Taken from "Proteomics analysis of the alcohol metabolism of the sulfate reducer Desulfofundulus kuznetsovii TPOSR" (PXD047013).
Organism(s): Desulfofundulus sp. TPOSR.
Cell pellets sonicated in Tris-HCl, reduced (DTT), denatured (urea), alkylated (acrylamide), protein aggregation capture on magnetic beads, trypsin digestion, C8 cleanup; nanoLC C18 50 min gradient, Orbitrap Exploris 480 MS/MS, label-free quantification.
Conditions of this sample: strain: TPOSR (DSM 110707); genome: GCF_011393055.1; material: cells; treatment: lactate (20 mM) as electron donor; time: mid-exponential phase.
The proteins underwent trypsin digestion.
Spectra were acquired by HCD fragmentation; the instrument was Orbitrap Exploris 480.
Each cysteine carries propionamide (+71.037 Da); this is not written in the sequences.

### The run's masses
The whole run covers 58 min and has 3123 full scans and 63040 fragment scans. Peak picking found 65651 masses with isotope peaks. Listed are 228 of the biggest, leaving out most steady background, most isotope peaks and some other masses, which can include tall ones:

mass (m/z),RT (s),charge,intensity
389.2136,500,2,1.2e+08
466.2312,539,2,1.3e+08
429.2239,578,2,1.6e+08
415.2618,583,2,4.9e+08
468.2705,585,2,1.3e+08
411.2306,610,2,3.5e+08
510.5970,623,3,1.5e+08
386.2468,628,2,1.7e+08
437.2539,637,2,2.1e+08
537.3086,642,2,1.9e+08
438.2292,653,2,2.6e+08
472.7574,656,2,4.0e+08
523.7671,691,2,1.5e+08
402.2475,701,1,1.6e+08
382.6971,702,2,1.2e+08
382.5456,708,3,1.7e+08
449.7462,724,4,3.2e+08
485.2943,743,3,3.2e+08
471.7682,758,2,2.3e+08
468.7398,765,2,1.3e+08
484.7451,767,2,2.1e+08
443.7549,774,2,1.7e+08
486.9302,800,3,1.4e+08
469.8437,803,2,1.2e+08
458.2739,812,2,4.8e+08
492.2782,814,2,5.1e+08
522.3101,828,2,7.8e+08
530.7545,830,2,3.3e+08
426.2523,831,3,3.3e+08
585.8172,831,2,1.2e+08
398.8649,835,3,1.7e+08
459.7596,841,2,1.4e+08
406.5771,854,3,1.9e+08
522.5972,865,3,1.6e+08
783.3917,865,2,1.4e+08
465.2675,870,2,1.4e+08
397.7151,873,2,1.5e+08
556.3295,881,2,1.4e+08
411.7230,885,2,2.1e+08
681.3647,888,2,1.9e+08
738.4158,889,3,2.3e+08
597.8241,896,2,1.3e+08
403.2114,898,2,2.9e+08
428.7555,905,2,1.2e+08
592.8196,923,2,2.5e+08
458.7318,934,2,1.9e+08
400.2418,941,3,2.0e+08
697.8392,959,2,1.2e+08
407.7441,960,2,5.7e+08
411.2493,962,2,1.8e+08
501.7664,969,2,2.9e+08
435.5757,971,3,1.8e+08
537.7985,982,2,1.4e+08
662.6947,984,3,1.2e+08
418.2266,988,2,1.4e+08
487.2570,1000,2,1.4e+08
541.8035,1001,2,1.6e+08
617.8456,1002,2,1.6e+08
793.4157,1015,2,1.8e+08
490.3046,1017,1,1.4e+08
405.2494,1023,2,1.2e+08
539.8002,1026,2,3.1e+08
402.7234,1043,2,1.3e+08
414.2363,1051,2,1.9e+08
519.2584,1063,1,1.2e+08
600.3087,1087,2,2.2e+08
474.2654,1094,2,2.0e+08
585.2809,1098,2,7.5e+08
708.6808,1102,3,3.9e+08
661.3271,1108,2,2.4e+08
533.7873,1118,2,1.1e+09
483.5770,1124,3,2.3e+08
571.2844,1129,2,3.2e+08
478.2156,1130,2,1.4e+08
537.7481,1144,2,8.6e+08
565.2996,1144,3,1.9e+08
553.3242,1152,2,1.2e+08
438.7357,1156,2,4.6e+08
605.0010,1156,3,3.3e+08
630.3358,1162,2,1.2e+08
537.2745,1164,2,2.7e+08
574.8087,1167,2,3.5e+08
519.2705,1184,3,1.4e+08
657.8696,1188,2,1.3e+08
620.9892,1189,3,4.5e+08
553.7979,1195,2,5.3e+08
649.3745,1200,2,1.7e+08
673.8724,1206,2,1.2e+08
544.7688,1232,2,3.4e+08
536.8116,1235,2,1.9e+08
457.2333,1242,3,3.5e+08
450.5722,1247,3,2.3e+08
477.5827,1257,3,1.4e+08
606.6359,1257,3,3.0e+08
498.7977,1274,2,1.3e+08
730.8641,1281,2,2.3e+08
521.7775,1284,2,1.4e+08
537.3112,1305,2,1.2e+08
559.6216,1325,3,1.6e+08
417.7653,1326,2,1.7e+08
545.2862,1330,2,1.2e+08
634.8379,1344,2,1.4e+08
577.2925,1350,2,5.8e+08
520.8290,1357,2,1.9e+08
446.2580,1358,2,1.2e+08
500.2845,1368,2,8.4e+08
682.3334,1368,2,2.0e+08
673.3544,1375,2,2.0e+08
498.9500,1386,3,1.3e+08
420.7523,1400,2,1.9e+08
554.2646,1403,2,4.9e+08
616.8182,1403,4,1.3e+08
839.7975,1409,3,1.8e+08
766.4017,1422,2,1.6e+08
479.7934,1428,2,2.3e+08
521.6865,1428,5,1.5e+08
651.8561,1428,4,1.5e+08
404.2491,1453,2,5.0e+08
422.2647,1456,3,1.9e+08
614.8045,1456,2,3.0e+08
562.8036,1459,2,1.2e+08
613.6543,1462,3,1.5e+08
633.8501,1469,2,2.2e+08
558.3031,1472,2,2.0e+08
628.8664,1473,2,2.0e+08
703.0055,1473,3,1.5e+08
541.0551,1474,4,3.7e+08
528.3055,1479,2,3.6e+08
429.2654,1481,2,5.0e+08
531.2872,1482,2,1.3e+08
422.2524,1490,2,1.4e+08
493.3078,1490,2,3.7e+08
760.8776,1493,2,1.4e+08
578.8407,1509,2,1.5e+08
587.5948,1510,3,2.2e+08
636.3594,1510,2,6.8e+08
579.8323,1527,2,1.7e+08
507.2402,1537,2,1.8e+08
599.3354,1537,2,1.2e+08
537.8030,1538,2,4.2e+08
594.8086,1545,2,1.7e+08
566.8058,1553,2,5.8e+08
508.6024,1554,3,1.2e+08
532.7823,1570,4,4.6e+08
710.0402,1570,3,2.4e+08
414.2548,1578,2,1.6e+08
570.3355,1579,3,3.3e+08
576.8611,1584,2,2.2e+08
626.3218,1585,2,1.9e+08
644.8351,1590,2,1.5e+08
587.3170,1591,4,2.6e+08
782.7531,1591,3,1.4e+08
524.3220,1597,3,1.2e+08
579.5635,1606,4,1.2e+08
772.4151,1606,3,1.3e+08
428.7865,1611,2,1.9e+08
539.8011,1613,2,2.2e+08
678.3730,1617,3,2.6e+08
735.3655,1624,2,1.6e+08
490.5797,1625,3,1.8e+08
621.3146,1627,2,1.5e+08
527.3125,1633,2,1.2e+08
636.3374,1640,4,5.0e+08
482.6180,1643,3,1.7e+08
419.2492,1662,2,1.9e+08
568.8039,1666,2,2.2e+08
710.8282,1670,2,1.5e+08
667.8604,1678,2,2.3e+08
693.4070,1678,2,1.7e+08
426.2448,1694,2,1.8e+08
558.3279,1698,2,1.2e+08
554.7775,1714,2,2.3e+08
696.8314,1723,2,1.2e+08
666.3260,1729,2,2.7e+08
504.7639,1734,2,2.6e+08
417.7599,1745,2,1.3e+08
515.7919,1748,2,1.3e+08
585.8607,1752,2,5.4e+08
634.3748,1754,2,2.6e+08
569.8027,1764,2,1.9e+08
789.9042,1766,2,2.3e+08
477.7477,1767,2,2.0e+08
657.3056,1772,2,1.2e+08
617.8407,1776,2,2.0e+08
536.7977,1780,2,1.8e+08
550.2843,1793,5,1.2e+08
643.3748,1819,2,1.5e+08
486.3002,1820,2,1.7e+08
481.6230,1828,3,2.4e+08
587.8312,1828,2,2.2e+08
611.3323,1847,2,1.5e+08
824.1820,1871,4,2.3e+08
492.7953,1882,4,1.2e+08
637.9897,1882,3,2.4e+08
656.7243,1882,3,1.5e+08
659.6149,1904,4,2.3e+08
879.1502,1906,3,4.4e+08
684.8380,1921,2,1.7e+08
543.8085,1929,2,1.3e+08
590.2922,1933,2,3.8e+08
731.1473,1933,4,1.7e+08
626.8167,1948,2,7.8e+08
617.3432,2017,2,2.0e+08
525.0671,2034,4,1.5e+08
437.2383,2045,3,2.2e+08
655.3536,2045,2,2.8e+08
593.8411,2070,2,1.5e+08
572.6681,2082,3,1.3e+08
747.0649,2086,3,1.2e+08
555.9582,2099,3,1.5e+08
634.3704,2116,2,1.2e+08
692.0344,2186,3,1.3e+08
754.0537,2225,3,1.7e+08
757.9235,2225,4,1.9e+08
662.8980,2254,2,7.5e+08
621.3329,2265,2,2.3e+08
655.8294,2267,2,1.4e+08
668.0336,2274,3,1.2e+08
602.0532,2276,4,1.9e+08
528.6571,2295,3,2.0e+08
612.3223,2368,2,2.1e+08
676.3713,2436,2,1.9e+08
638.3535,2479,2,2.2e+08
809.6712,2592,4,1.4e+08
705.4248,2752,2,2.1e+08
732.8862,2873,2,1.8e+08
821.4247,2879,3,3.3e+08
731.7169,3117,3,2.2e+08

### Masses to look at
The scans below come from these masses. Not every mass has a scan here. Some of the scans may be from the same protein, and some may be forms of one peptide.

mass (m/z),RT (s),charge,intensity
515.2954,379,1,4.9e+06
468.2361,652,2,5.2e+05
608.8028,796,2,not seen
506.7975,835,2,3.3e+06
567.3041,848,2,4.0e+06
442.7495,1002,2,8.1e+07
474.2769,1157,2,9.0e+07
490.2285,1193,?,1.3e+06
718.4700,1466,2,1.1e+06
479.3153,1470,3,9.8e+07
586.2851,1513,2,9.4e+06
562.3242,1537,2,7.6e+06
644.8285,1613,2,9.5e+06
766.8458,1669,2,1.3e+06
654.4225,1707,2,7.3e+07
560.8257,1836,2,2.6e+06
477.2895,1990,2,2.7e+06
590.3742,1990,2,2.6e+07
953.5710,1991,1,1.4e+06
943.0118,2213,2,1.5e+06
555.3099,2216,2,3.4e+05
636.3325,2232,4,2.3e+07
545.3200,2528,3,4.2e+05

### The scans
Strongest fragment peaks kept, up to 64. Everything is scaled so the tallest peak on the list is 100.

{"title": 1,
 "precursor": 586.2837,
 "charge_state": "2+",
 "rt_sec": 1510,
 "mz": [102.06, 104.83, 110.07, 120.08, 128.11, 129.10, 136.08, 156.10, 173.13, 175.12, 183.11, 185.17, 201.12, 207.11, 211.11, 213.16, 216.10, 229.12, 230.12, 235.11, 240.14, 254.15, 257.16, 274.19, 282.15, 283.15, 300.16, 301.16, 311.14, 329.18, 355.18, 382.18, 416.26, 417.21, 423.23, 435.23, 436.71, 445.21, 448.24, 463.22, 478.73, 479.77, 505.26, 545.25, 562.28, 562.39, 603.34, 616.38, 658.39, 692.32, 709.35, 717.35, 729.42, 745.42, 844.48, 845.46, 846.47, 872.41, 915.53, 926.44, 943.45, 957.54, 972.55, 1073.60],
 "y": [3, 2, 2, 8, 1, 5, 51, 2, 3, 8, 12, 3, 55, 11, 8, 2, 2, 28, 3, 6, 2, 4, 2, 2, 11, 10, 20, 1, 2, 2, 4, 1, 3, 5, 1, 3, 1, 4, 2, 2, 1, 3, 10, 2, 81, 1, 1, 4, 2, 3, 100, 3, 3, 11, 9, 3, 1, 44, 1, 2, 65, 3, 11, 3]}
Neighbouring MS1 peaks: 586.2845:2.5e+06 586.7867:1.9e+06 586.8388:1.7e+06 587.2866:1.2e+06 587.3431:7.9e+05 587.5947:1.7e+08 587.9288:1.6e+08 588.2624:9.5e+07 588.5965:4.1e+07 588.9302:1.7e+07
Assignments: 709.35 -> y6; 562.28 -> y5; 943.45 -> y8; 201.12 -> a2; 136.08 -> immonium Y; 872.41 -> y7; 229.12 -> b2; 300.16 -> b3; 282.15 -> b3-H2O; 207.11 -> int AY-CO; 505.26 -> y4; 283.15 -> int YF-CO; 175.12 -> y1; 211.11 -> b2-H2O; 120.08 -> immonium F; 235.11 -> int AY; 445.21 -> b4-H2O; 355.18 -> y6(2+); 692.32 -> y6-NH3; 102.06 -> a1; 435.23 -> a4; 463.22 -> b4; 274.19 -> y2; 545.25 -> y5-NH3; 311.14 -> int YF; 448.24 -> y3; 257.16 -> y2-NH3; 436.71 -> y7(2+); 382.18 -> int AYF
Potential peptides:
1. EVAYFGGCVR | high, 99%
Protein: Phosphopantetheine adenylyltransferase (coaD, A0A1M6KGP6, Desulfofundulus thermosubterraneus)

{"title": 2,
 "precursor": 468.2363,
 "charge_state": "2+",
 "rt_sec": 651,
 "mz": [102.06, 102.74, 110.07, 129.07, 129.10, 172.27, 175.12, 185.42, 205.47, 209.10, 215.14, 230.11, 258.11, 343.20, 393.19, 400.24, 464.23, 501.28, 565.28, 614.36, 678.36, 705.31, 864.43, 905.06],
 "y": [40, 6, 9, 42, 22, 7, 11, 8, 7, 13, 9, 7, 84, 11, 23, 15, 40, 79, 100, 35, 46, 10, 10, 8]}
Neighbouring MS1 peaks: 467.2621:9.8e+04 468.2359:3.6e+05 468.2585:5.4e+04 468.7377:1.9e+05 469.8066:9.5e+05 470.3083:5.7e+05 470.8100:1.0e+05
Assignments: 464.23 -> y4; 102.06 -> immonium E; 175.12 -> y1; 343.20 -> b3; 215.14 -> b2
Potential peptides:
1. TLQESAMR | fairly high, 90%
Protein: Trk system potassium uptake protein TrkA (SAMN02745219_01385, A0A1M6F708, Desulfofundulus thermosubterraneus)

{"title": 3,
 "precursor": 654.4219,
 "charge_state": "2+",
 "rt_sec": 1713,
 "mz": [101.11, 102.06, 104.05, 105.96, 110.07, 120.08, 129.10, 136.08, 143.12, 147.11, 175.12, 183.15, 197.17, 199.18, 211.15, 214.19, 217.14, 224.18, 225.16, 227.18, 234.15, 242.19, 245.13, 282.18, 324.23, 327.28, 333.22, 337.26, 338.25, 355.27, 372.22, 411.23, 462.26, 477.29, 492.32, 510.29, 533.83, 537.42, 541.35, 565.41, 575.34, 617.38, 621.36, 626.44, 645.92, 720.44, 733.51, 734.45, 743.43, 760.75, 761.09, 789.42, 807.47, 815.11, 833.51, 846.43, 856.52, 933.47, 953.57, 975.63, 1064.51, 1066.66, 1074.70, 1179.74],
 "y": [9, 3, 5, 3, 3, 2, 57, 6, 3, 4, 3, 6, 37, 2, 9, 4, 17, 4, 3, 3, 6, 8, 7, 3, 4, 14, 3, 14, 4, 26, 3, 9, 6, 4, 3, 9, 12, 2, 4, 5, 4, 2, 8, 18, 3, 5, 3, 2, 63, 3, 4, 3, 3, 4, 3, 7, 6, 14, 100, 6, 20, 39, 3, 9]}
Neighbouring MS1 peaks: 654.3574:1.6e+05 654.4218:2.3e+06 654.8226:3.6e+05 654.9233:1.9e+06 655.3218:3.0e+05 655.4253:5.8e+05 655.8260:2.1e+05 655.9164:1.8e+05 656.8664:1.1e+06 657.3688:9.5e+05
Assignments: 953.57 -> y9; 743.43 -> y7; 129.10 -> y1-H2O; 1066.66 -> y10; 355.27 -> b3; 327.28 -> a3; 337.26 -> b3-H2O; 533.83 -> y10(2+); 411.23 -> int PAIE; 101.11 -> a1; 1179.74 -> y11; 510.29 -> int PAIEV; 211.15 -> int LP; 242.19 -> b2; 621.36 -> int PIPAIE; 856.52 -> y8; 462.26 -> y4; 975.63 -> b9; 183.15 -> int LP-CO; 234.15 -> y2; 565.41 -> b5; 324.23 -> int ILP; 224.18 -> b2-H2O; 575.34 -> y5; 147.11 -> y1; 214.19 -> a2; 477.29 -> y9(2+); 333.22 -> y3; 492.32 -> int PIPAI; 1074.70 -> b10; 733.51 -> b7; 282.18 -> int IPA; 227.18 -> int IL; 225.16 -> b2-NH3; 372.22 -> y7(2+); 645.92 -> parent-NH3(2+); 102.06 -> immonium E; 199.18 -> int IL-CO; 537.42 -> a5
Potential peptides:
1. KILPIPAIEVSK | high, 99%
Protein: Ketoisovalerate oxidoreductase (GFC01_08270, A0A6N7IQB5, Desulfofundulus thermobenzoicus)

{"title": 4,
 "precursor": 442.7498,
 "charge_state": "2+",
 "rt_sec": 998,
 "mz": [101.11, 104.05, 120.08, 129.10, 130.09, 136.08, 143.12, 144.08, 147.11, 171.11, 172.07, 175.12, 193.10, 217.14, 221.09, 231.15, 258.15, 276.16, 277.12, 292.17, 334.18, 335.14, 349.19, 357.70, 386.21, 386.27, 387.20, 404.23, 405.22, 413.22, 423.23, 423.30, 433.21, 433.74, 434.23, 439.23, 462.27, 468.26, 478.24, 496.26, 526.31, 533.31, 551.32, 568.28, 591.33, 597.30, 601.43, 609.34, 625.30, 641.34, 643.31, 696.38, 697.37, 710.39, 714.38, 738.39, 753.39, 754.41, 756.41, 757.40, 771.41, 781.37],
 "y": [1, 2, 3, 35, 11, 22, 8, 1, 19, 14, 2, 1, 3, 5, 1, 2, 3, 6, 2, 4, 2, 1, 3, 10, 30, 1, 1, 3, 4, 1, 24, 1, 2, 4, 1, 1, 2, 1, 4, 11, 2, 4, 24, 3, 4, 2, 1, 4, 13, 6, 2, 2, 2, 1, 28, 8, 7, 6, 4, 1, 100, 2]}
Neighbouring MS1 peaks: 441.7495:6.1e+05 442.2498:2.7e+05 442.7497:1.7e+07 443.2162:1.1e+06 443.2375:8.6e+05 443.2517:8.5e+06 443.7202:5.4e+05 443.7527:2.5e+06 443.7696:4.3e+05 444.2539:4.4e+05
Assignments: 771.41 -> y6; 129.10 -> y1-H2O; 386.21 -> y6(2+); 714.38 -> y5; 423.23 -> y3; 551.32 -> y4; 136.08 -> immonium Y; 147.11 -> y1; 171.11 -> b2; 496.26 -> int GYKF; 130.09 -> y1-NH3; 357.70 -> y5(2+); 738.39 -> b6; 143.12 -> a2; 753.39 -> y6-H2O; 276.16 -> y2; 405.22 -> y3-H2O; 609.34 -> b5; 292.17 -> int YK; 533.31 -> y4-H2O; 591.33 -> b5-H2O; 433.74 -> parent-H2O(2+); 349.19 -> int GYK; 258.15 -> y2-H2O; 193.10 -> int GY-CO; 568.28 -> int YKFE; 120.08 -> immonium F; 277.12 -> int FE; 462.27 -> b4; 334.18 -> b3; 696.38 -> y5-H2O; 221.09 -> int GY; 710.39 -> a6; 439.23 -> int YKF; 101.11 -> immonium K
Potential peptides:
1. LGYKFEK | high, 99%
Protein: Ketoisovalerate oxidoreductase (GFC01_08270, A0A6N7IQB5, Desulfofundulus thermobenzoicus)

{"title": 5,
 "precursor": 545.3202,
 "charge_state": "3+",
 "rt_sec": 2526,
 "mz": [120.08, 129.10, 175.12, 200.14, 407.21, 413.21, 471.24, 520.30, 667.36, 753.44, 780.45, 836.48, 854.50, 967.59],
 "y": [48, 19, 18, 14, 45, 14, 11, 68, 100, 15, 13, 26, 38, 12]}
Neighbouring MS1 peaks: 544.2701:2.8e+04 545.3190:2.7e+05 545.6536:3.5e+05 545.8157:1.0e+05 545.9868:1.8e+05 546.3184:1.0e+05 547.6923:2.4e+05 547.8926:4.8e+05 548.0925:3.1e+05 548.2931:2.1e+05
Assignments: 667.36 -> y5; 520.30 -> y4; 120.08 -> immonium F; 407.21 -> y3; 854.50 -> b8; 836.48 -> b8-H2O; 175.12 -> y1; 753.44 -> y13(2+); 780.45 -> y6; 967.59 -> b9
Potential peptides:
1. KLVPSIDTLFLMTR | fairly high, 90%
Protein: Phosphopantetheine adenylyltransferase (coaD, A0A1M6KGP6, Desulfofundulus thermosubterraneus)

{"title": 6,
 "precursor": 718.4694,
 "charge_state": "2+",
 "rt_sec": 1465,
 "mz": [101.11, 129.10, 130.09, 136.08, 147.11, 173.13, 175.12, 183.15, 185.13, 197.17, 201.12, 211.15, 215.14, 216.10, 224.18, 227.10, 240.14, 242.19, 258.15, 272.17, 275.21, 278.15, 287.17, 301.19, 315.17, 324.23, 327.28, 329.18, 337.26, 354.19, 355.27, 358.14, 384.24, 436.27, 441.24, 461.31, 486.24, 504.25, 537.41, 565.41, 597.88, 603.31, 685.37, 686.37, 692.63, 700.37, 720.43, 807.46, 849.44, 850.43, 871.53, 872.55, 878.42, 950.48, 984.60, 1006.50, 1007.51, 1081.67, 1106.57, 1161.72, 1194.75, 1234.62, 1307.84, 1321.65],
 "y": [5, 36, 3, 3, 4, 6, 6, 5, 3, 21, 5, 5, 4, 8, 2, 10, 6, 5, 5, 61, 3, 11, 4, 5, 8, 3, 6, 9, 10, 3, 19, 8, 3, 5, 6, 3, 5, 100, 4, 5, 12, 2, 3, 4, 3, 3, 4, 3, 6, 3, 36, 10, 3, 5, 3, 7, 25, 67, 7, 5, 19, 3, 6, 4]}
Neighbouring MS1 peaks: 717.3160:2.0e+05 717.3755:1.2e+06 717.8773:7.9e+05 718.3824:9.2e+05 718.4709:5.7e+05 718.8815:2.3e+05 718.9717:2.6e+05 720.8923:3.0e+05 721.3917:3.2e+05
Against scan 3, this peptide measures about 128.09 Da heavier. The peaks in common include that scan's b2, b3, b5 and y1. Moved by the same mass, divided by the ion's charge: scan 3's y3 to 461.31 (y4 here), y7 to 871.53 (y8 here), y7(2+) to 436.27 (y8(2+) here), y9 to 1081.67 (y10 here), y10 to 1194.75 (y11 here).
Assignments: 1081.67 -> y10; 871.53 -> y8; 129.10 -> y1-H2O; 1194.75 -> y11; 355.27 -> b3; 597.88 -> y11(2+); 337.26 -> b3-H2O; 327.28 -> a3; 1307.84 -> y12; 565.41 -> b5; 436.27 -> y8(2+); 242.19 -> b2; 1161.72 -> b11; 101.11 -> a1; 147.11 -> y1; 537.41 -> a5; 324.23 -> int ILP; 275.21 -> y2; 130.09 -> y1-NH3; 461.31 -> y4; 224.18 -> b2-H2O
Potential peptides:
1. KILPIPAIEVSKK | high, 99%
Protein: Ketoisovalerate oxidoreductase (GFC01_08270, A0A6N7IQB5, Desulfofundulus thermobenzoicus)
Likely also present: ISGAVGTYANIDPR [z=2] - 175.12 -> y1; 201.12 -> b2; 258.15 -> b3; 272.17 -> y2; 329.18 -> b4; 685.37 -> y6; 1006.50 -> y9

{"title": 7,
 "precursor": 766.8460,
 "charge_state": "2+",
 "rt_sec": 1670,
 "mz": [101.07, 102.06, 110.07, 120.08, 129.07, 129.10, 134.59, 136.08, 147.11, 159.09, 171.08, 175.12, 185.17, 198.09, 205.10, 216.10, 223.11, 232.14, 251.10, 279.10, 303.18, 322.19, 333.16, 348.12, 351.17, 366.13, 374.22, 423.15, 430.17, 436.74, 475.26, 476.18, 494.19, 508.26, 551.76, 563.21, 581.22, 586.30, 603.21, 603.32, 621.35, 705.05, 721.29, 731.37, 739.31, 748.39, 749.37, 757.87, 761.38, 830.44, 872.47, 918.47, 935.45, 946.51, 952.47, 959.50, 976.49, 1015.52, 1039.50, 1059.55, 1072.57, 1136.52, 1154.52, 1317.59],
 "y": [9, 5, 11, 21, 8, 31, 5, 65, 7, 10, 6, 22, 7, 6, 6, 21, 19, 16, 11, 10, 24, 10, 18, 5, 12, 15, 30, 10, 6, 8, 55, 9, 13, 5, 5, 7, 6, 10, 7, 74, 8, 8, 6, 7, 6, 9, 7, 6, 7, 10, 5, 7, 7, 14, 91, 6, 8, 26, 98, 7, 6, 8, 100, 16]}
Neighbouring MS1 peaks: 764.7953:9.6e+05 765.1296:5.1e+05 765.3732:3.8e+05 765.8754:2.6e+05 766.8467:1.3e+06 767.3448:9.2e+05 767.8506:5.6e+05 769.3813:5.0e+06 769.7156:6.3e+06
Assignments: 1154.52 -> y10; 1039.50 -> y9; 952.47 -> y8; 603.32 -> y6; 136.08 -> immonium Y; 475.26 -> y5; 374.22 -> y4; 303.18 -> y3; 175.12 -> y1; 216.10 -> b3; 223.11 -> int SY-CO; 1317.59 -> y11; 232.14 -> y2; 366.13 -> int SYD; 494.19 -> b5; 251.10 -> int SY; 423.15 -> int GSYD; 279.10 -> int YD; 586.30 -> y6-NH3; 159.09 -> immonium W; 748.39 -> y7-H2O; 476.18 -> b5-H2O; 101.07 -> a2; 1136.52 -> y10-H2O; 129.07 -> b2; 935.45 -> y8-NH3; 563.21 -> b6-H2O; 749.37 -> y7-NH3; 198.09 -> b3-H2O; 581.22 -> b6; 348.12 -> int SYD-H2O
Potential peptides:
1. AGSYDSWYQTAAGR | high, 99%
Protein: Methyltransferase domain-containing protein (SAMN02745219_03518, A0A1M6MSJ7, Desulfofundulus thermosubterraneus)

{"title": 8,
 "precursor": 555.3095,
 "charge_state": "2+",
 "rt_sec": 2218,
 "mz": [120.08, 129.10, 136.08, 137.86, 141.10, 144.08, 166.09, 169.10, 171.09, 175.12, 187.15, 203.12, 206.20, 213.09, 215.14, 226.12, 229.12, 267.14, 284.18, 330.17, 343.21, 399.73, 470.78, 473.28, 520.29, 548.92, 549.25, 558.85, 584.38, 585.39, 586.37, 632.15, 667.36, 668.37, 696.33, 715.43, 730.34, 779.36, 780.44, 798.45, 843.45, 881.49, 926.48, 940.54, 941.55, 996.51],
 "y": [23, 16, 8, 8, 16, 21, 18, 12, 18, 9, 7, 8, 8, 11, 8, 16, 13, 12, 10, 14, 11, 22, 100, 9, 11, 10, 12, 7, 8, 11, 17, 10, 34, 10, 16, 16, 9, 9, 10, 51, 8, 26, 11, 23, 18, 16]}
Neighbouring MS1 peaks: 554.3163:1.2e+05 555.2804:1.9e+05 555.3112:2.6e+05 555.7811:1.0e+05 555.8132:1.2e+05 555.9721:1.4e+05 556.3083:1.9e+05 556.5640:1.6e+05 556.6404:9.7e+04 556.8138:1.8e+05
Compared with scan 5, the neutral mass is about 524.33 Da lighter. Recurring here: that scan's y1, y4, y5 and y6. Shifted by that mass: that scan's b8 to 330.17 (b3 here).
Assignments: 667.36 -> y5; 881.49 -> y7; 120.08 -> immonium F; 996.51 -> y8; 330.17 -> b3; 229.12 -> b2; 520.29 -> y4; 780.44 -> y6; 175.12 -> y1
Potential peptides:
1. IDTLFLMTR | high, 99%
Protein: Phosphopantetheine adenylyltransferase (coaD, A0A1M6KGP6, Desulfofundulus thermosubterraneus)

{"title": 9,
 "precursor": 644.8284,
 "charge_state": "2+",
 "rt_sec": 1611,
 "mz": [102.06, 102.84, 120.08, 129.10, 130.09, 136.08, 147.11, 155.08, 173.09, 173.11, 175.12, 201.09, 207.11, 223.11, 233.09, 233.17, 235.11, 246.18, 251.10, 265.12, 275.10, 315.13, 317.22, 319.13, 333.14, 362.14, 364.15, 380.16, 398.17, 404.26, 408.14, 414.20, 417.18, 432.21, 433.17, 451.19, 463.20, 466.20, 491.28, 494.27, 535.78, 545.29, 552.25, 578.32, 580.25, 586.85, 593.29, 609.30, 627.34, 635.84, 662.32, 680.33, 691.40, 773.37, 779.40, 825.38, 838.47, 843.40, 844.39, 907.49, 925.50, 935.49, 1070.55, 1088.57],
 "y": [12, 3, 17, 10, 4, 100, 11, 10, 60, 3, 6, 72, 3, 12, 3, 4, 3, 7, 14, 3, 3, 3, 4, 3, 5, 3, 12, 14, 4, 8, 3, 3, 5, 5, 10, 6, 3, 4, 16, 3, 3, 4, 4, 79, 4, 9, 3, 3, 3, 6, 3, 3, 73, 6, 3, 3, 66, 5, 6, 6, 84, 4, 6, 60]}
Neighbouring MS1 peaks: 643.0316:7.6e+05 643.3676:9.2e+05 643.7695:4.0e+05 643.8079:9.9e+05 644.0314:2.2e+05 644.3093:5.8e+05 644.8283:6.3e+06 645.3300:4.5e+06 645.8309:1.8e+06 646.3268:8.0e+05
Assignments: 136.08 -> immonium Y; 925.50 -> y9; 578.32 -> y6; 691.40 -> y7; 201.09 -> b2; 838.47 -> y8; 173.09 -> a2; 1088.57 -> y10; 120.08 -> immonium F; 491.28 -> y5; 251.10 -> int YS; 380.16 -> int YSF-H2O; 364.15 -> b3; 223.11 -> int YS-CO; 102.06 -> immonium E; 147.11 -> y1; 129.10 -> y1-H2O; 433.17 -> b4-H2O; 404.26 -> y4; 246.18 -> y2; 451.19 -> b4; 1070.55 -> y10-H2O; 907.49 -> y9-H2O; 333.14 -> int SSSA; 130.09 -> y1-NH3; 580.25 -> b5-H2O; 398.17 -> int YSF; 317.22 -> y3; 233.09 -> int YS-H2O; 535.78 -> y10-H2O(2+); 207.11 -> int SF-CO; 235.11 -> int SF
Potential peptides:
1. AEYSFISSSAVK | high, 99%
Protein: Phosphopantetheine adenylyltransferase (coaD, A0A1M6KGP6, Desulfofundulus thermosubterraneus)

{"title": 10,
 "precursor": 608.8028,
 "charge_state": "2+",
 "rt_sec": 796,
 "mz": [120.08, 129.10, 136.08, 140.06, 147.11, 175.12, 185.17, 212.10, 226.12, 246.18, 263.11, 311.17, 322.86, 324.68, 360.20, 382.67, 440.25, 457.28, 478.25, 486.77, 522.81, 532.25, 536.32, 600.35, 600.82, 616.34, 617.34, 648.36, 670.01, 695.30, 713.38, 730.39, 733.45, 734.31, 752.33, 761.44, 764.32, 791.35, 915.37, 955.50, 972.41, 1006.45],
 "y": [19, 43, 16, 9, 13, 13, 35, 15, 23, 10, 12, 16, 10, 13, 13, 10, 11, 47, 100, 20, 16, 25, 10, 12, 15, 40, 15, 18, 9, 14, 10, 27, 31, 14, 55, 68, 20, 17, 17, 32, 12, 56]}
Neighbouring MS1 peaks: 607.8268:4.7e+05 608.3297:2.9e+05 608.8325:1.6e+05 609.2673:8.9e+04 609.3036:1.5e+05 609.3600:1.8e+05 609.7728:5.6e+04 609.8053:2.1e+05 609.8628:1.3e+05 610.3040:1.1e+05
Assignments: no ion series assigned
Potential peptides: unknown

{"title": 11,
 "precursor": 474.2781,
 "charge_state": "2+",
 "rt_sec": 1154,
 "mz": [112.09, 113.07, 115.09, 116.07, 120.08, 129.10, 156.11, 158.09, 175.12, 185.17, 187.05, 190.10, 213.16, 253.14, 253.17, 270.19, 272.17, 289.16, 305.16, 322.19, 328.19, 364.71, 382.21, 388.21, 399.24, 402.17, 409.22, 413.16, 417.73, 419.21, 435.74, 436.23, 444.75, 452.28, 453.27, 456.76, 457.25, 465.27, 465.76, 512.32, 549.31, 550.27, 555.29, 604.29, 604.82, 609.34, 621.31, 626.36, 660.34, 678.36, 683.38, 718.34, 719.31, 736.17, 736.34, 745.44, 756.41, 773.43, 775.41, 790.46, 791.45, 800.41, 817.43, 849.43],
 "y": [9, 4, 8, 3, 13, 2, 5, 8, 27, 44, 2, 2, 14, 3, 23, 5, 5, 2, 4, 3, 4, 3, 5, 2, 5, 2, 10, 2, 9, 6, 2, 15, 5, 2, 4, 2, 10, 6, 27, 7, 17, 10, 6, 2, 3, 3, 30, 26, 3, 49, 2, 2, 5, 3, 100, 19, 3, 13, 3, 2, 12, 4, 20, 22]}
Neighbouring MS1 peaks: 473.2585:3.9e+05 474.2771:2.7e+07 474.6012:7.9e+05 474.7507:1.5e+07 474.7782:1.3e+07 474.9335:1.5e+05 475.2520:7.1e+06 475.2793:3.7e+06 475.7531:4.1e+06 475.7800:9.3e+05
Assignments: 678.36 -> y5; 465.76 -> parent-NH3(2+); 175.12 -> y1; 626.36 -> b5; 253.17 -> b2-NH3; 817.43 -> y6-NH3; 745.44 -> a6; 549.31 -> y4; 436.23 -> y3; 120.08 -> immonium F; 773.43 -> b6; 409.22 -> y6-NH3(2+); 417.73 -> y6(2+); 112.09 -> immonium R-NH3; 158.09 -> y1-NH3; 512.32 -> b4; 419.21 -> y3-NH3; 465.27 -> parent-H2O(2+); 382.21 -> b3-NH3; 270.19 -> b2; 399.24 -> b3; 305.16 -> y2-NH3; 322.19 -> y2; 660.34 -> y5-H2O; 756.41 -> b6-NH3; 609.34 -> b5-NH3
Potential peptides:
1. LRELNFR | high, 99%
Protein: a variant or close relative of Ketoisovalerate oxidoreductase (GFC01_08270, A0A6N7IQB5, Desulfofundulus thermobenzoicus)
Likely also present: VLDANFNR [z=2] - 213.16 -> b2; 289.16 -> y2; 328.19 -> b3; 621.31 -> y5; 736.34 -> y6; 849.43 -> y7

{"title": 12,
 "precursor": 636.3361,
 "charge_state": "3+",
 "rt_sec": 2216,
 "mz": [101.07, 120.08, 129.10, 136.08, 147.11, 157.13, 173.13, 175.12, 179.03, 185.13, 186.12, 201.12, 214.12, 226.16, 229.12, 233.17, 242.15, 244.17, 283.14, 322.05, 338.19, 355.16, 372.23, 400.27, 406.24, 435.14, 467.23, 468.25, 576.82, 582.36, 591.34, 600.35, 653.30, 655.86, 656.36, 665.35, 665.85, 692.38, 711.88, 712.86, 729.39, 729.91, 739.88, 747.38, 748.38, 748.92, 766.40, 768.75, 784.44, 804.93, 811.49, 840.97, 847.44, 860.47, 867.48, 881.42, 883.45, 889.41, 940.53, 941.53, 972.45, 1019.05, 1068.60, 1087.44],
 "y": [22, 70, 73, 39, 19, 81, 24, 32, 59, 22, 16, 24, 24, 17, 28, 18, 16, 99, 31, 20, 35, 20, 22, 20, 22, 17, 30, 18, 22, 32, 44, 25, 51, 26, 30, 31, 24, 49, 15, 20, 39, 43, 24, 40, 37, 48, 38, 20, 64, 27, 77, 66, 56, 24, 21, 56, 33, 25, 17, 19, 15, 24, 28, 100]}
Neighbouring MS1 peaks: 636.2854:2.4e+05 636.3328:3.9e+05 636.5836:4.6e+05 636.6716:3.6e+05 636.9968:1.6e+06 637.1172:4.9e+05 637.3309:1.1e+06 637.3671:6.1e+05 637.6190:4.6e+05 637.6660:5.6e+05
Assignments: 244.17 -> y2; 129.10 -> y1-H2O; 847.44 -> y16(2+); 747.38 -> y14(2+); 136.08 -> immonium Y; 582.36 -> y6; 283.14 -> b4-H2O; 214.12 -> b3; 101.07 -> immonium Q; 372.23 -> y4; 147.11 -> y1; 226.16 -> y2-H2O; 186.12 -> a3; 711.88 -> y13(2+)
Potential peptides:
1. GGVSIAYLQIGDEPIGAPK with a sodium ion in place of a proton (+21.982 Da); the site is not settled | low, 40%
Protein: Ketoisovalerate oxidoreductase (GFC01_08270, A0A6N7IQB5, Desulfofundulus thermobenzoicus), if the peptide is right

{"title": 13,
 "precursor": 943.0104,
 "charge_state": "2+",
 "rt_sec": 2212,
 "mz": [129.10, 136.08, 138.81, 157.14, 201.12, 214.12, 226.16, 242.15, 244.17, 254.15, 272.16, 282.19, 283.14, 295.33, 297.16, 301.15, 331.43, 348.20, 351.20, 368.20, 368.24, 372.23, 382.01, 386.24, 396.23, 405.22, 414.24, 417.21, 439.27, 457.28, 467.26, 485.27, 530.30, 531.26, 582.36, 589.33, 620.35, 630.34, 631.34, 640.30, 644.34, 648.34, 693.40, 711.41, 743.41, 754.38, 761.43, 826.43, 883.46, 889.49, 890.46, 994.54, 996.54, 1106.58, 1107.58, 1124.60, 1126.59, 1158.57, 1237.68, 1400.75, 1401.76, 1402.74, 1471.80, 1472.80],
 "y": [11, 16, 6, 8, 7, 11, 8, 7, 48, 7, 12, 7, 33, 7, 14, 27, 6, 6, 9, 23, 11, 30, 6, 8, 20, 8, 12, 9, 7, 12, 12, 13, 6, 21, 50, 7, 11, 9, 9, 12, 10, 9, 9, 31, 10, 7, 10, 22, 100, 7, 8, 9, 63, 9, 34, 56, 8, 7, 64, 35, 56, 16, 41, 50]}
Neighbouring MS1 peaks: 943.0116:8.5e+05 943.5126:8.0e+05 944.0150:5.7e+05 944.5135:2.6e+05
Assignments: 883.46 -> y9; 1237.68 -> y12; 996.54 -> y10; 1124.60 -> y11; 1401.76 -> y13 isotope; 582.36 -> y6; 1472.80 -> y14 isotope; 244.17 -> y2; 1471.80 -> y14; 1400.75 -> y13; 1107.58 -> y11-NH3; 283.14 -> b4-H2O; 711.41 -> y7; 372.23 -> y4; 301.15 -> b4; 826.43 -> y8; 396.23 -> b5-H2O; 136.08 -> immonium Y; 485.27 -> b6; 414.24 -> b5; 457.28 -> a6; 467.26 -> b6-H2O; 272.16 -> int SIA; 214.12 -> b3; 129.10 -> y1-H2O; 620.35 -> a7; 743.41 -> b8-H2O; 761.43 -> b8; 693.40 -> y7-H2O; 1106.58 -> y11-H2O; 630.34 -> b7-H2O; 648.34 -> b7; 226.16 -> y2-H2O; 386.24 -> a5; 405.22 -> int YLQ; 889.49 -> b9; 254.15 -> int SIA-H2O; 201.12 -> int SI; 242.15 -> int LQ; 348.20 -> int IAY
Potential peptides:
1. GGVSIAYLQIGDEPIGAPK | high, 99%
Protein: Ketoisovalerate oxidoreductase (GFC01_08270, A0A6N7IQB5, Desulfofundulus thermobenzoicus)

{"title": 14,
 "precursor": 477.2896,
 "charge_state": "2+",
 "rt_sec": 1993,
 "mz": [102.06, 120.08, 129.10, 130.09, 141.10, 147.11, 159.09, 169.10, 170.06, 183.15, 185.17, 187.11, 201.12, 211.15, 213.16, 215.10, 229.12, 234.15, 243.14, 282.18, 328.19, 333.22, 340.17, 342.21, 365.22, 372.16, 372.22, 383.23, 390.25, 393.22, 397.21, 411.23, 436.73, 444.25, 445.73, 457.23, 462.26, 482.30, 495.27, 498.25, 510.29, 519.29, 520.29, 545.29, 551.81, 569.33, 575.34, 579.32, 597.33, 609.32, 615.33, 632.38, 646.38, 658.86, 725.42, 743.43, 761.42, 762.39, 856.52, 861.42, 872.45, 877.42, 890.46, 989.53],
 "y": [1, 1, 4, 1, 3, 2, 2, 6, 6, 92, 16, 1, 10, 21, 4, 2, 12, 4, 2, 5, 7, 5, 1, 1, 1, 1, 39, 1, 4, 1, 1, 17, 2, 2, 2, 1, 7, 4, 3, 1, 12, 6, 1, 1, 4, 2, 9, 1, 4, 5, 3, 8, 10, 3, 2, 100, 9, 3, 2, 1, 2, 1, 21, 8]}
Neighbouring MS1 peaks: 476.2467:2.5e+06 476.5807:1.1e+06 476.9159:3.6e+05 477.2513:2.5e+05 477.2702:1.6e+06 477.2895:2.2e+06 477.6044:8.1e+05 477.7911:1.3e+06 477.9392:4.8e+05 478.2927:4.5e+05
Relative to scan 3, the neutral mass is about 354.26 Da lighter. Shared peaks include scan 3's y1, y2, y3, y4, y5, y7, y7(2+) and y8. Shifted by that mass: scan 3's b5 to 211.15 (b2 here).
Assignments: 743.43 -> y7; 183.15 -> a2; 372.22 -> y7(2+); 211.15 -> b2; 411.23 -> int PAIE; 229.12 -> int EV; 510.29 -> int PAIEV; 646.38 -> y6; 201.12 -> int EV-CO; 575.34 -> y5; 462.26 -> y4; 169.10 -> int PA; 282.18 -> int IPA; 333.22 -> y3; 597.33 -> int PAIEVS; 129.10 -> y1-H2O; 234.15 -> y2; 141.10 -> int PA-CO; 725.42 -> y7-H2O; 147.11 -> y1; 444.25 -> y4-H2O; 856.52 -> y8; 243.14 -> int IE; 130.09 -> y1-NH3; 342.21 -> int IEV; 102.06 -> immonium E; 187.11 -> int VS
Potential peptides:
1. PIPAIEVSK | high, 99%
Protein: Ketoisovalerate oxidoreductase (GFC01_08270, A0A6N7IQB5, Desulfofundulus thermobenzoicus)

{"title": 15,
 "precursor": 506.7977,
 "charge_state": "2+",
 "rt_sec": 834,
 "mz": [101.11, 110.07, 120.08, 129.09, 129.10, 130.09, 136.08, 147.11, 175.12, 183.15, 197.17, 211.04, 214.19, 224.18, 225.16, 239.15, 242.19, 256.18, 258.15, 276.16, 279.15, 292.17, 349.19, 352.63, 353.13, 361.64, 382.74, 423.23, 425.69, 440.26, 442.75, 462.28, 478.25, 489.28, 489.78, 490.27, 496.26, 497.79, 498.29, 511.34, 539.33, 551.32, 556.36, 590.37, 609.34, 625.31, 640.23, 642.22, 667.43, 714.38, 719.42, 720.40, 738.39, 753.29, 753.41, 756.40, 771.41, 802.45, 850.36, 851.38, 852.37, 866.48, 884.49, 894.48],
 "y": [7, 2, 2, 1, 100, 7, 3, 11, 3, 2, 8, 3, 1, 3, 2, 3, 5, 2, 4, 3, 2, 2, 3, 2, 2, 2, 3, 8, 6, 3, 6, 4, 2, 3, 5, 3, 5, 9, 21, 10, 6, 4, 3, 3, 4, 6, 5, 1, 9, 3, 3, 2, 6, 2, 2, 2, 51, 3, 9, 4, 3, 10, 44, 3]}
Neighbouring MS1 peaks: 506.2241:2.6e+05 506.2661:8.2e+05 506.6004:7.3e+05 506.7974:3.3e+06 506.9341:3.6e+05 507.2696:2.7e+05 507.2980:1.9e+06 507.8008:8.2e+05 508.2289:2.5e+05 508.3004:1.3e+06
Against scan 4, this peptide measures about 128.10 Da heavier. Shared peaks include scan 4's y1, y2, y3, y4, y5 and y6. Moved by the same mass: scan 4's b3 to 462.28 (b4 here), b4 to 590.37 (b5 here), b6 to 866.48 (b7 here).
Assignments: 129.10 -> y1-H2O; 771.41 -> y6; 884.49 -> y7; 498.29 -> parent-NH3(2+); 147.11 -> y1; 866.48 -> b7; 497.79 -> parent-H2O(2+); 423.23 -> y3; 101.11 -> a1; 130.09 -> y1-NH3; 442.75 -> y7(2+); 496.26 -> int GYKF; 242.19 -> b2; 551.32 -> y4; 462.28 -> b4; 258.15 -> y2-H2O; 276.16 -> y2; 224.18 -> b2-H2O; 714.38 -> y5; 349.19 -> int GYK; 719.42 -> b6-H2O; 136.08 -> immonium Y; 590.37 -> b5; 120.08 -> immonium F; 292.17 -> int YK; 225.16 -> b2-NH3; 720.40 -> b6-NH3; 214.19 -> a2
Potential peptides:
1. KLGYKFEK | high, 99%
Protein: Ketoisovalerate oxidoreductase (GFC01_08270, A0A6N7IQB5, Desulfofundulus thermobenzoicus)

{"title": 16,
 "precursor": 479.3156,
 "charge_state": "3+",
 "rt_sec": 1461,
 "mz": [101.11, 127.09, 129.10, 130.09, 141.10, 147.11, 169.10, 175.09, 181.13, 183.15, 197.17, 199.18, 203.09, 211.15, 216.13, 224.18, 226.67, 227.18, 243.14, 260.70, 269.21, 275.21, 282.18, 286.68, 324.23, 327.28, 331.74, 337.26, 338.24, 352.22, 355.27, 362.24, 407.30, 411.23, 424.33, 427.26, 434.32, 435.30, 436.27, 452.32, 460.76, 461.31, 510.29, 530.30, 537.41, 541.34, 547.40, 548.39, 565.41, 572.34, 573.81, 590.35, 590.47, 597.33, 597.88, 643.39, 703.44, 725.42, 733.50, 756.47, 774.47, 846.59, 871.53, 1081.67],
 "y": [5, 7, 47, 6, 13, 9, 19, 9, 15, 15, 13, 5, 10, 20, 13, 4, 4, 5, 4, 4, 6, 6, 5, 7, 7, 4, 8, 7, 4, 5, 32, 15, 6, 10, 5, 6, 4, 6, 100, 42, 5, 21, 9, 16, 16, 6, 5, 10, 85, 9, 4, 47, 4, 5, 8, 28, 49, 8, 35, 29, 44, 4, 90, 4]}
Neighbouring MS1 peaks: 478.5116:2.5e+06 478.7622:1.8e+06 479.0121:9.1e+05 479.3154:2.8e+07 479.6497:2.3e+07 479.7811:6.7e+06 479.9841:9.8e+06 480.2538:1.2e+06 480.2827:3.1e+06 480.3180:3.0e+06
The same neutral mass as scan 6, at another charge and at about the same time. Recurring here: that scan's b5, y1, y2, y4, y8, y8(2+), y10 and y11(2+).
Assignments: 436.27 -> y8(2+); 871.53 -> y8; 565.41 -> b5; 703.44 -> y6; 129.10 -> y1-H2O; 590.35 -> y5; 774.47 -> y7; 452.32 -> b4; 733.50 -> b7; 355.27 -> b3; 461.31 -> y4; 211.15 -> int LP; 169.10 -> int PA; 537.41 -> a5; 183.15 -> int LP-CO; 362.24 -> y3; 216.13 -> int SK; 141.10 -> int PA-CO; 411.23 -> int PAIE; 548.39 -> b5-NH3; 147.11 -> y1; 572.34 -> y5-H2O; 510.29 -> int PAIEV; 331.74 -> b6(2+); 597.88 -> y11(2+); 337.26 -> b3-H2O; 324.23 -> int ILP; 286.68 -> y5-H2O(2+); 275.21 -> y2; 435.30 -> b4-NH3; 130.09 -> y1-NH3; 427.26 -> y8-H2O(2+); 541.34 -> y10(2+); 352.22 -> y6(2+); 597.33 -> int PAIEVS; 199.18 -> int IL-CO; 282.18 -> int IPA; 227.18 -> int IL; 424.33 -> a4; 547.40 -> b5-H2O; 101.11 -> a1; 846.59 -> b8; 327.28 -> a3; 243.14 -> int IE; 434.32 -> b4-H2O; 1081.67 -> y10; 226.67 -> b4(2+); 338.24 -> b3-NH3; 224.18 -> b2-H2O
Potential peptides:
1. KILPIPAIEVSKK | high, 99%
Protein: Ketoisovalerate oxidoreductase (GFC01_08270, A0A6N7IQB5, Desulfofundulus thermobenzoicus)

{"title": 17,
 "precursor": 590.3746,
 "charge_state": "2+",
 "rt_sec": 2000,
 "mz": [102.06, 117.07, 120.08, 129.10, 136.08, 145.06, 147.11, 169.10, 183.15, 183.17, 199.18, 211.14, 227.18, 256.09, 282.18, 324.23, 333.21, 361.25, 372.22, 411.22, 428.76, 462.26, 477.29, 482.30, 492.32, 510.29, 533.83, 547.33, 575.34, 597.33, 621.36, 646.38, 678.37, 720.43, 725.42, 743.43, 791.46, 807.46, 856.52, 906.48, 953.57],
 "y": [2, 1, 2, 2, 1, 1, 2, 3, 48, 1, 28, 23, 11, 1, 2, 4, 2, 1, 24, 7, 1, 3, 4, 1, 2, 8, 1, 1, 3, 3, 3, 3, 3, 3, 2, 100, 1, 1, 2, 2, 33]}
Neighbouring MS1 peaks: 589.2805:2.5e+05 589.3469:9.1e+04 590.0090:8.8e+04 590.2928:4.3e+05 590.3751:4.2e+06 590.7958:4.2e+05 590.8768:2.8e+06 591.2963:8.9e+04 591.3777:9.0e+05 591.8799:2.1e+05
Relative to scan 3, the neutral mass is about 128.09 Da lighter. Recurring here: scan 3's y4, y5, y7, y7(2+), y8, y9, y9(2+) and y10(2+). Moved by the same mass: that scan's b3 to 227.18 (b2 here).
Assignments: 743.43 -> y7; 183.15 -> int LP-CO; 953.57 -> y9; 199.18 -> a2; 372.22 -> y7(2+); 211.14 -> int LP; 227.18 -> b2; 510.29 -> int PAIEV; 411.22 -> int PAIE; 477.29 -> y9(2+); 324.23 -> b3; 462.26 -> y4; 575.34 -> y5; 646.38 -> y6; 621.36 -> int PIPAIE; 597.33 -> int PAIEVS; 169.10 -> int PA; 129.10 -> y1-H2O; 856.52 -> y8; 282.18 -> int IPA; 725.42 -> y7-H2O; 333.21 -> y3; 492.32 -> int PIPAI; 147.11 -> y1; 102.06 -> immonium E; 533.83 -> y10(2+); 428.76 -> y8(2+)
Potential peptides:
1. ILPIPAIEVSK | high, 99%
Protein: Ketoisovalerate oxidoreductase (GFC01_08270, A0A6N7IQB5, Desulfofundulus thermobenzoicus)

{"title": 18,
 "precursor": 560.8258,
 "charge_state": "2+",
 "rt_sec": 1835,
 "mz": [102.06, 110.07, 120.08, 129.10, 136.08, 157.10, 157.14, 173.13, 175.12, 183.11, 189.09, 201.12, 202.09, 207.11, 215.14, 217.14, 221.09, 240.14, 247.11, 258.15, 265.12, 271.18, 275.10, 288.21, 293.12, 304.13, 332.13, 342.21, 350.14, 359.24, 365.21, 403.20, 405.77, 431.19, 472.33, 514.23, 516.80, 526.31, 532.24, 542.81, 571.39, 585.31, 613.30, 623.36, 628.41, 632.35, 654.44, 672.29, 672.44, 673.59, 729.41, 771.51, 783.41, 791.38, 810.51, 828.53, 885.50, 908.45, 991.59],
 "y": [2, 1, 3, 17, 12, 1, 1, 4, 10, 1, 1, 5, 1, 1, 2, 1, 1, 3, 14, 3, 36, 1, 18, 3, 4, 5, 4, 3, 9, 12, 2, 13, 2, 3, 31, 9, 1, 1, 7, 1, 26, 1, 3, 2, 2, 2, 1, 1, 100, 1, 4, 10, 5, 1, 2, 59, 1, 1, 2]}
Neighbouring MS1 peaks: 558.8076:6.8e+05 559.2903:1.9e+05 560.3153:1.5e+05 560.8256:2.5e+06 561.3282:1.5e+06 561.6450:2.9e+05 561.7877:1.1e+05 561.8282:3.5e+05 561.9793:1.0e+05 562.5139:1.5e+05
Assignments: 672.44 -> y6; 828.53 -> y8; 265.12 -> a2; 472.33 -> y4; 571.39 -> y5; 275.10 -> b2-H2O; 129.10 -> int GV-CO; 136.08 -> immonium Y; 359.24 -> y3; 771.51 -> y7; 175.12 -> y1; 350.14 -> b3; 532.24 -> b5-H2O; 201.12 -> int VT; 173.13 -> int VT-CO; 332.13 -> b3-H2O; 293.12 -> b2; 258.15 -> int GVT; 240.14 -> int GVT-H2O; 431.19 -> b4-H2O; 288.21 -> y2; 342.21 -> y3-NH3; 102.06 -> a1; 991.59 -> y9; 405.77 -> y8-H2O(2+); 183.11 -> int VT-H2O; 221.09 -> int YG; 271.18 -> y2-NH3; 157.10 -> int GV; 654.44 -> y6-H2O
Potential peptides:
1. EYGVTVLAIR | high, 99%
Protein: Trk system potassium uptake protein TrkA (SAMN02745219_01385, A0A1M6F708, Desulfofundulus thermosubterraneus)

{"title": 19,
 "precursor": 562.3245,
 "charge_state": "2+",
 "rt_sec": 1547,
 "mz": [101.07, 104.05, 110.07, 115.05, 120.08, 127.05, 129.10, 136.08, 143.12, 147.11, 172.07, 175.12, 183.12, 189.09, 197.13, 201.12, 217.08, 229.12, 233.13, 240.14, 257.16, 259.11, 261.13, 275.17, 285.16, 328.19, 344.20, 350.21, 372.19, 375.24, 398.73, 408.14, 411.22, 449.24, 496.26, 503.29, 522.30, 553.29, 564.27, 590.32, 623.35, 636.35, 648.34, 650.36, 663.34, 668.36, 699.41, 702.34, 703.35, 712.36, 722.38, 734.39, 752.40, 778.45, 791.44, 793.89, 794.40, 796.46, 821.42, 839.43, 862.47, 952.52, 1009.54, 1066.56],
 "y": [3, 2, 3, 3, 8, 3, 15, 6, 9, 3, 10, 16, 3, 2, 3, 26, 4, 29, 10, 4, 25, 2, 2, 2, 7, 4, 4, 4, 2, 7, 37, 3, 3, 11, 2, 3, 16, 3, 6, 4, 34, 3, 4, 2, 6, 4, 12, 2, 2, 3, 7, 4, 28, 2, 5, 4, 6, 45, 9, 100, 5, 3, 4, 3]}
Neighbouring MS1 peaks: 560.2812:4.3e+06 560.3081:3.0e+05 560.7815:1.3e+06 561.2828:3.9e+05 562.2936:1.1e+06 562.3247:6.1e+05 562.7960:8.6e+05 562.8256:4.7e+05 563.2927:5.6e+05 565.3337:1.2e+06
Assignments: 796.46 -> y7; 398.73 -> y7(2+); 229.12 -> b2; 201.12 -> a2; 257.16 -> y2-H2O; 129.10 -> y1-H2O; 699.41 -> y6; 350.21 -> y6(2+); 328.19 -> b3; 101.07 -> immonium Q; 503.29 -> y4; 147.11 -> y1; 275.17 -> y2; 650.36 -> int PPVVEQ; 778.45 -> y7-H2O
Potential peptides:
1. DLVPPVVEQK | high, 99%
Protein: Phosphopantetheine adenylyltransferase (coaD, A0A1M6KGP6, Desulfofundulus thermosubterraneus)
Likely also present: GGGLSETFTVR [z=2] - 115.05 -> b2; 172.07 -> b3; 175.12 -> y1; 285.16 -> b4; 372.19 -> b5; 375.24 -> y3; 522.30 -> y4; 623.35 -> y5; 752.40 -> y6; 839.43 -> y7; 1009.54 -> y9; 1066.56 -> y10

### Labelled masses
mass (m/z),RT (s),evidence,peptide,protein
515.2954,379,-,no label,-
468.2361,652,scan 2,TLQESAMR,Trk system potassium uptake protein TrkA (A0A1M6F708)
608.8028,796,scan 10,no label,-
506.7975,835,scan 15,KLGYKFEK,Ketoisovalerate oxidoreductase (A0A6N7IQB5)
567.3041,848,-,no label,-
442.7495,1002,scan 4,LGYKFEK,Ketoisovalerate oxidoreductase (A0A6N7IQB5)
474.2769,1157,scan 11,LRELNFR,a variant or close relative of Ketoisovalerate oxidoreductase (A0A6N7IQB5)
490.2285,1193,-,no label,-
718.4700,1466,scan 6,KILPIPAIEVSKK,Ketoisovalerate oxidoreductase (A0A6N7IQB5)
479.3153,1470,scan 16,KILPIPAIEVSKK,Ketoisovalerate oxidoreductase (A0A6N7IQB5)
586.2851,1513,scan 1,EVAYFGGCVR,coaD
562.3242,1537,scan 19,DLVPPVVEQK,coaD
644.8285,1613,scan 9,AEYSFISSSAVK,coaD
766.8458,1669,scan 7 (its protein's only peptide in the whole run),AGSYDSWYQTAAGR,Methyltransferase domain-containing protein (A0A1M6MSJ7) (rests on one peptide)
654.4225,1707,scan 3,KILPIPAIEVSK,Ketoisovalerate oxidoreductase (A0A6N7IQB5)
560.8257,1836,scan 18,EYGVTVLAIR,Trk system potassium uptake protein TrkA (A0A1M6F708)
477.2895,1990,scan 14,PIPAIEVSK,Ketoisovalerate oxidoreductase (A0A6N7IQB5)
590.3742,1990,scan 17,ILPIPAIEVSK,Ketoisovalerate oxidoreductase (A0A6N7IQB5)
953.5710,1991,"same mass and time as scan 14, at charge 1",PIPAIEVSK,Ketoisovalerate oxidoreductase (A0A6N7IQB5)
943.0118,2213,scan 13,GGVSIAYLQIGDEPIGAPK,Ketoisovalerate oxidoreductase (A0A6N7IQB5)
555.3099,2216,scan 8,IDTLFLMTR,coaD
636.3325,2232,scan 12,GGVSIAYLQIGDEPIGAPK with a sodium ion in place of a proton (+21.982 Da); the site is not settled (only a guess),"Ketoisovalerate oxidoreductase (A0A6N7IQB5), if the peptide is right"
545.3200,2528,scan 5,KLVPSIDTLFLMTR,coaD

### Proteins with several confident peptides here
- Scans 1, 5, 8, 9 and 19: 5 peptides of Phosphopantetheine adenylyltransferase (coaD, A0A1M6KGP6, Desulfofundulus thermosubterraneus). These scans cover residues 107-152 of its 167 residues.
- Scans 2 and 18: 2 peptides of Trk system potassium uptake protein TrkA (SAMN02745219_01385, A0A1M6F708, Desulfofundulus thermosubterraneus). These scans cover residues 161-168 and 170-179 of its 214 residues.
- Scans 3, 4, 6, 11, 13, 14, 15, 16 and 17: 8 peptides of Ketoisovalerate oxidoreductase (GFC01_08270, A0A6N7IQB5, Desulfofundulus thermobenzoicus) or of its close relatives. Scan 12 may belong here too.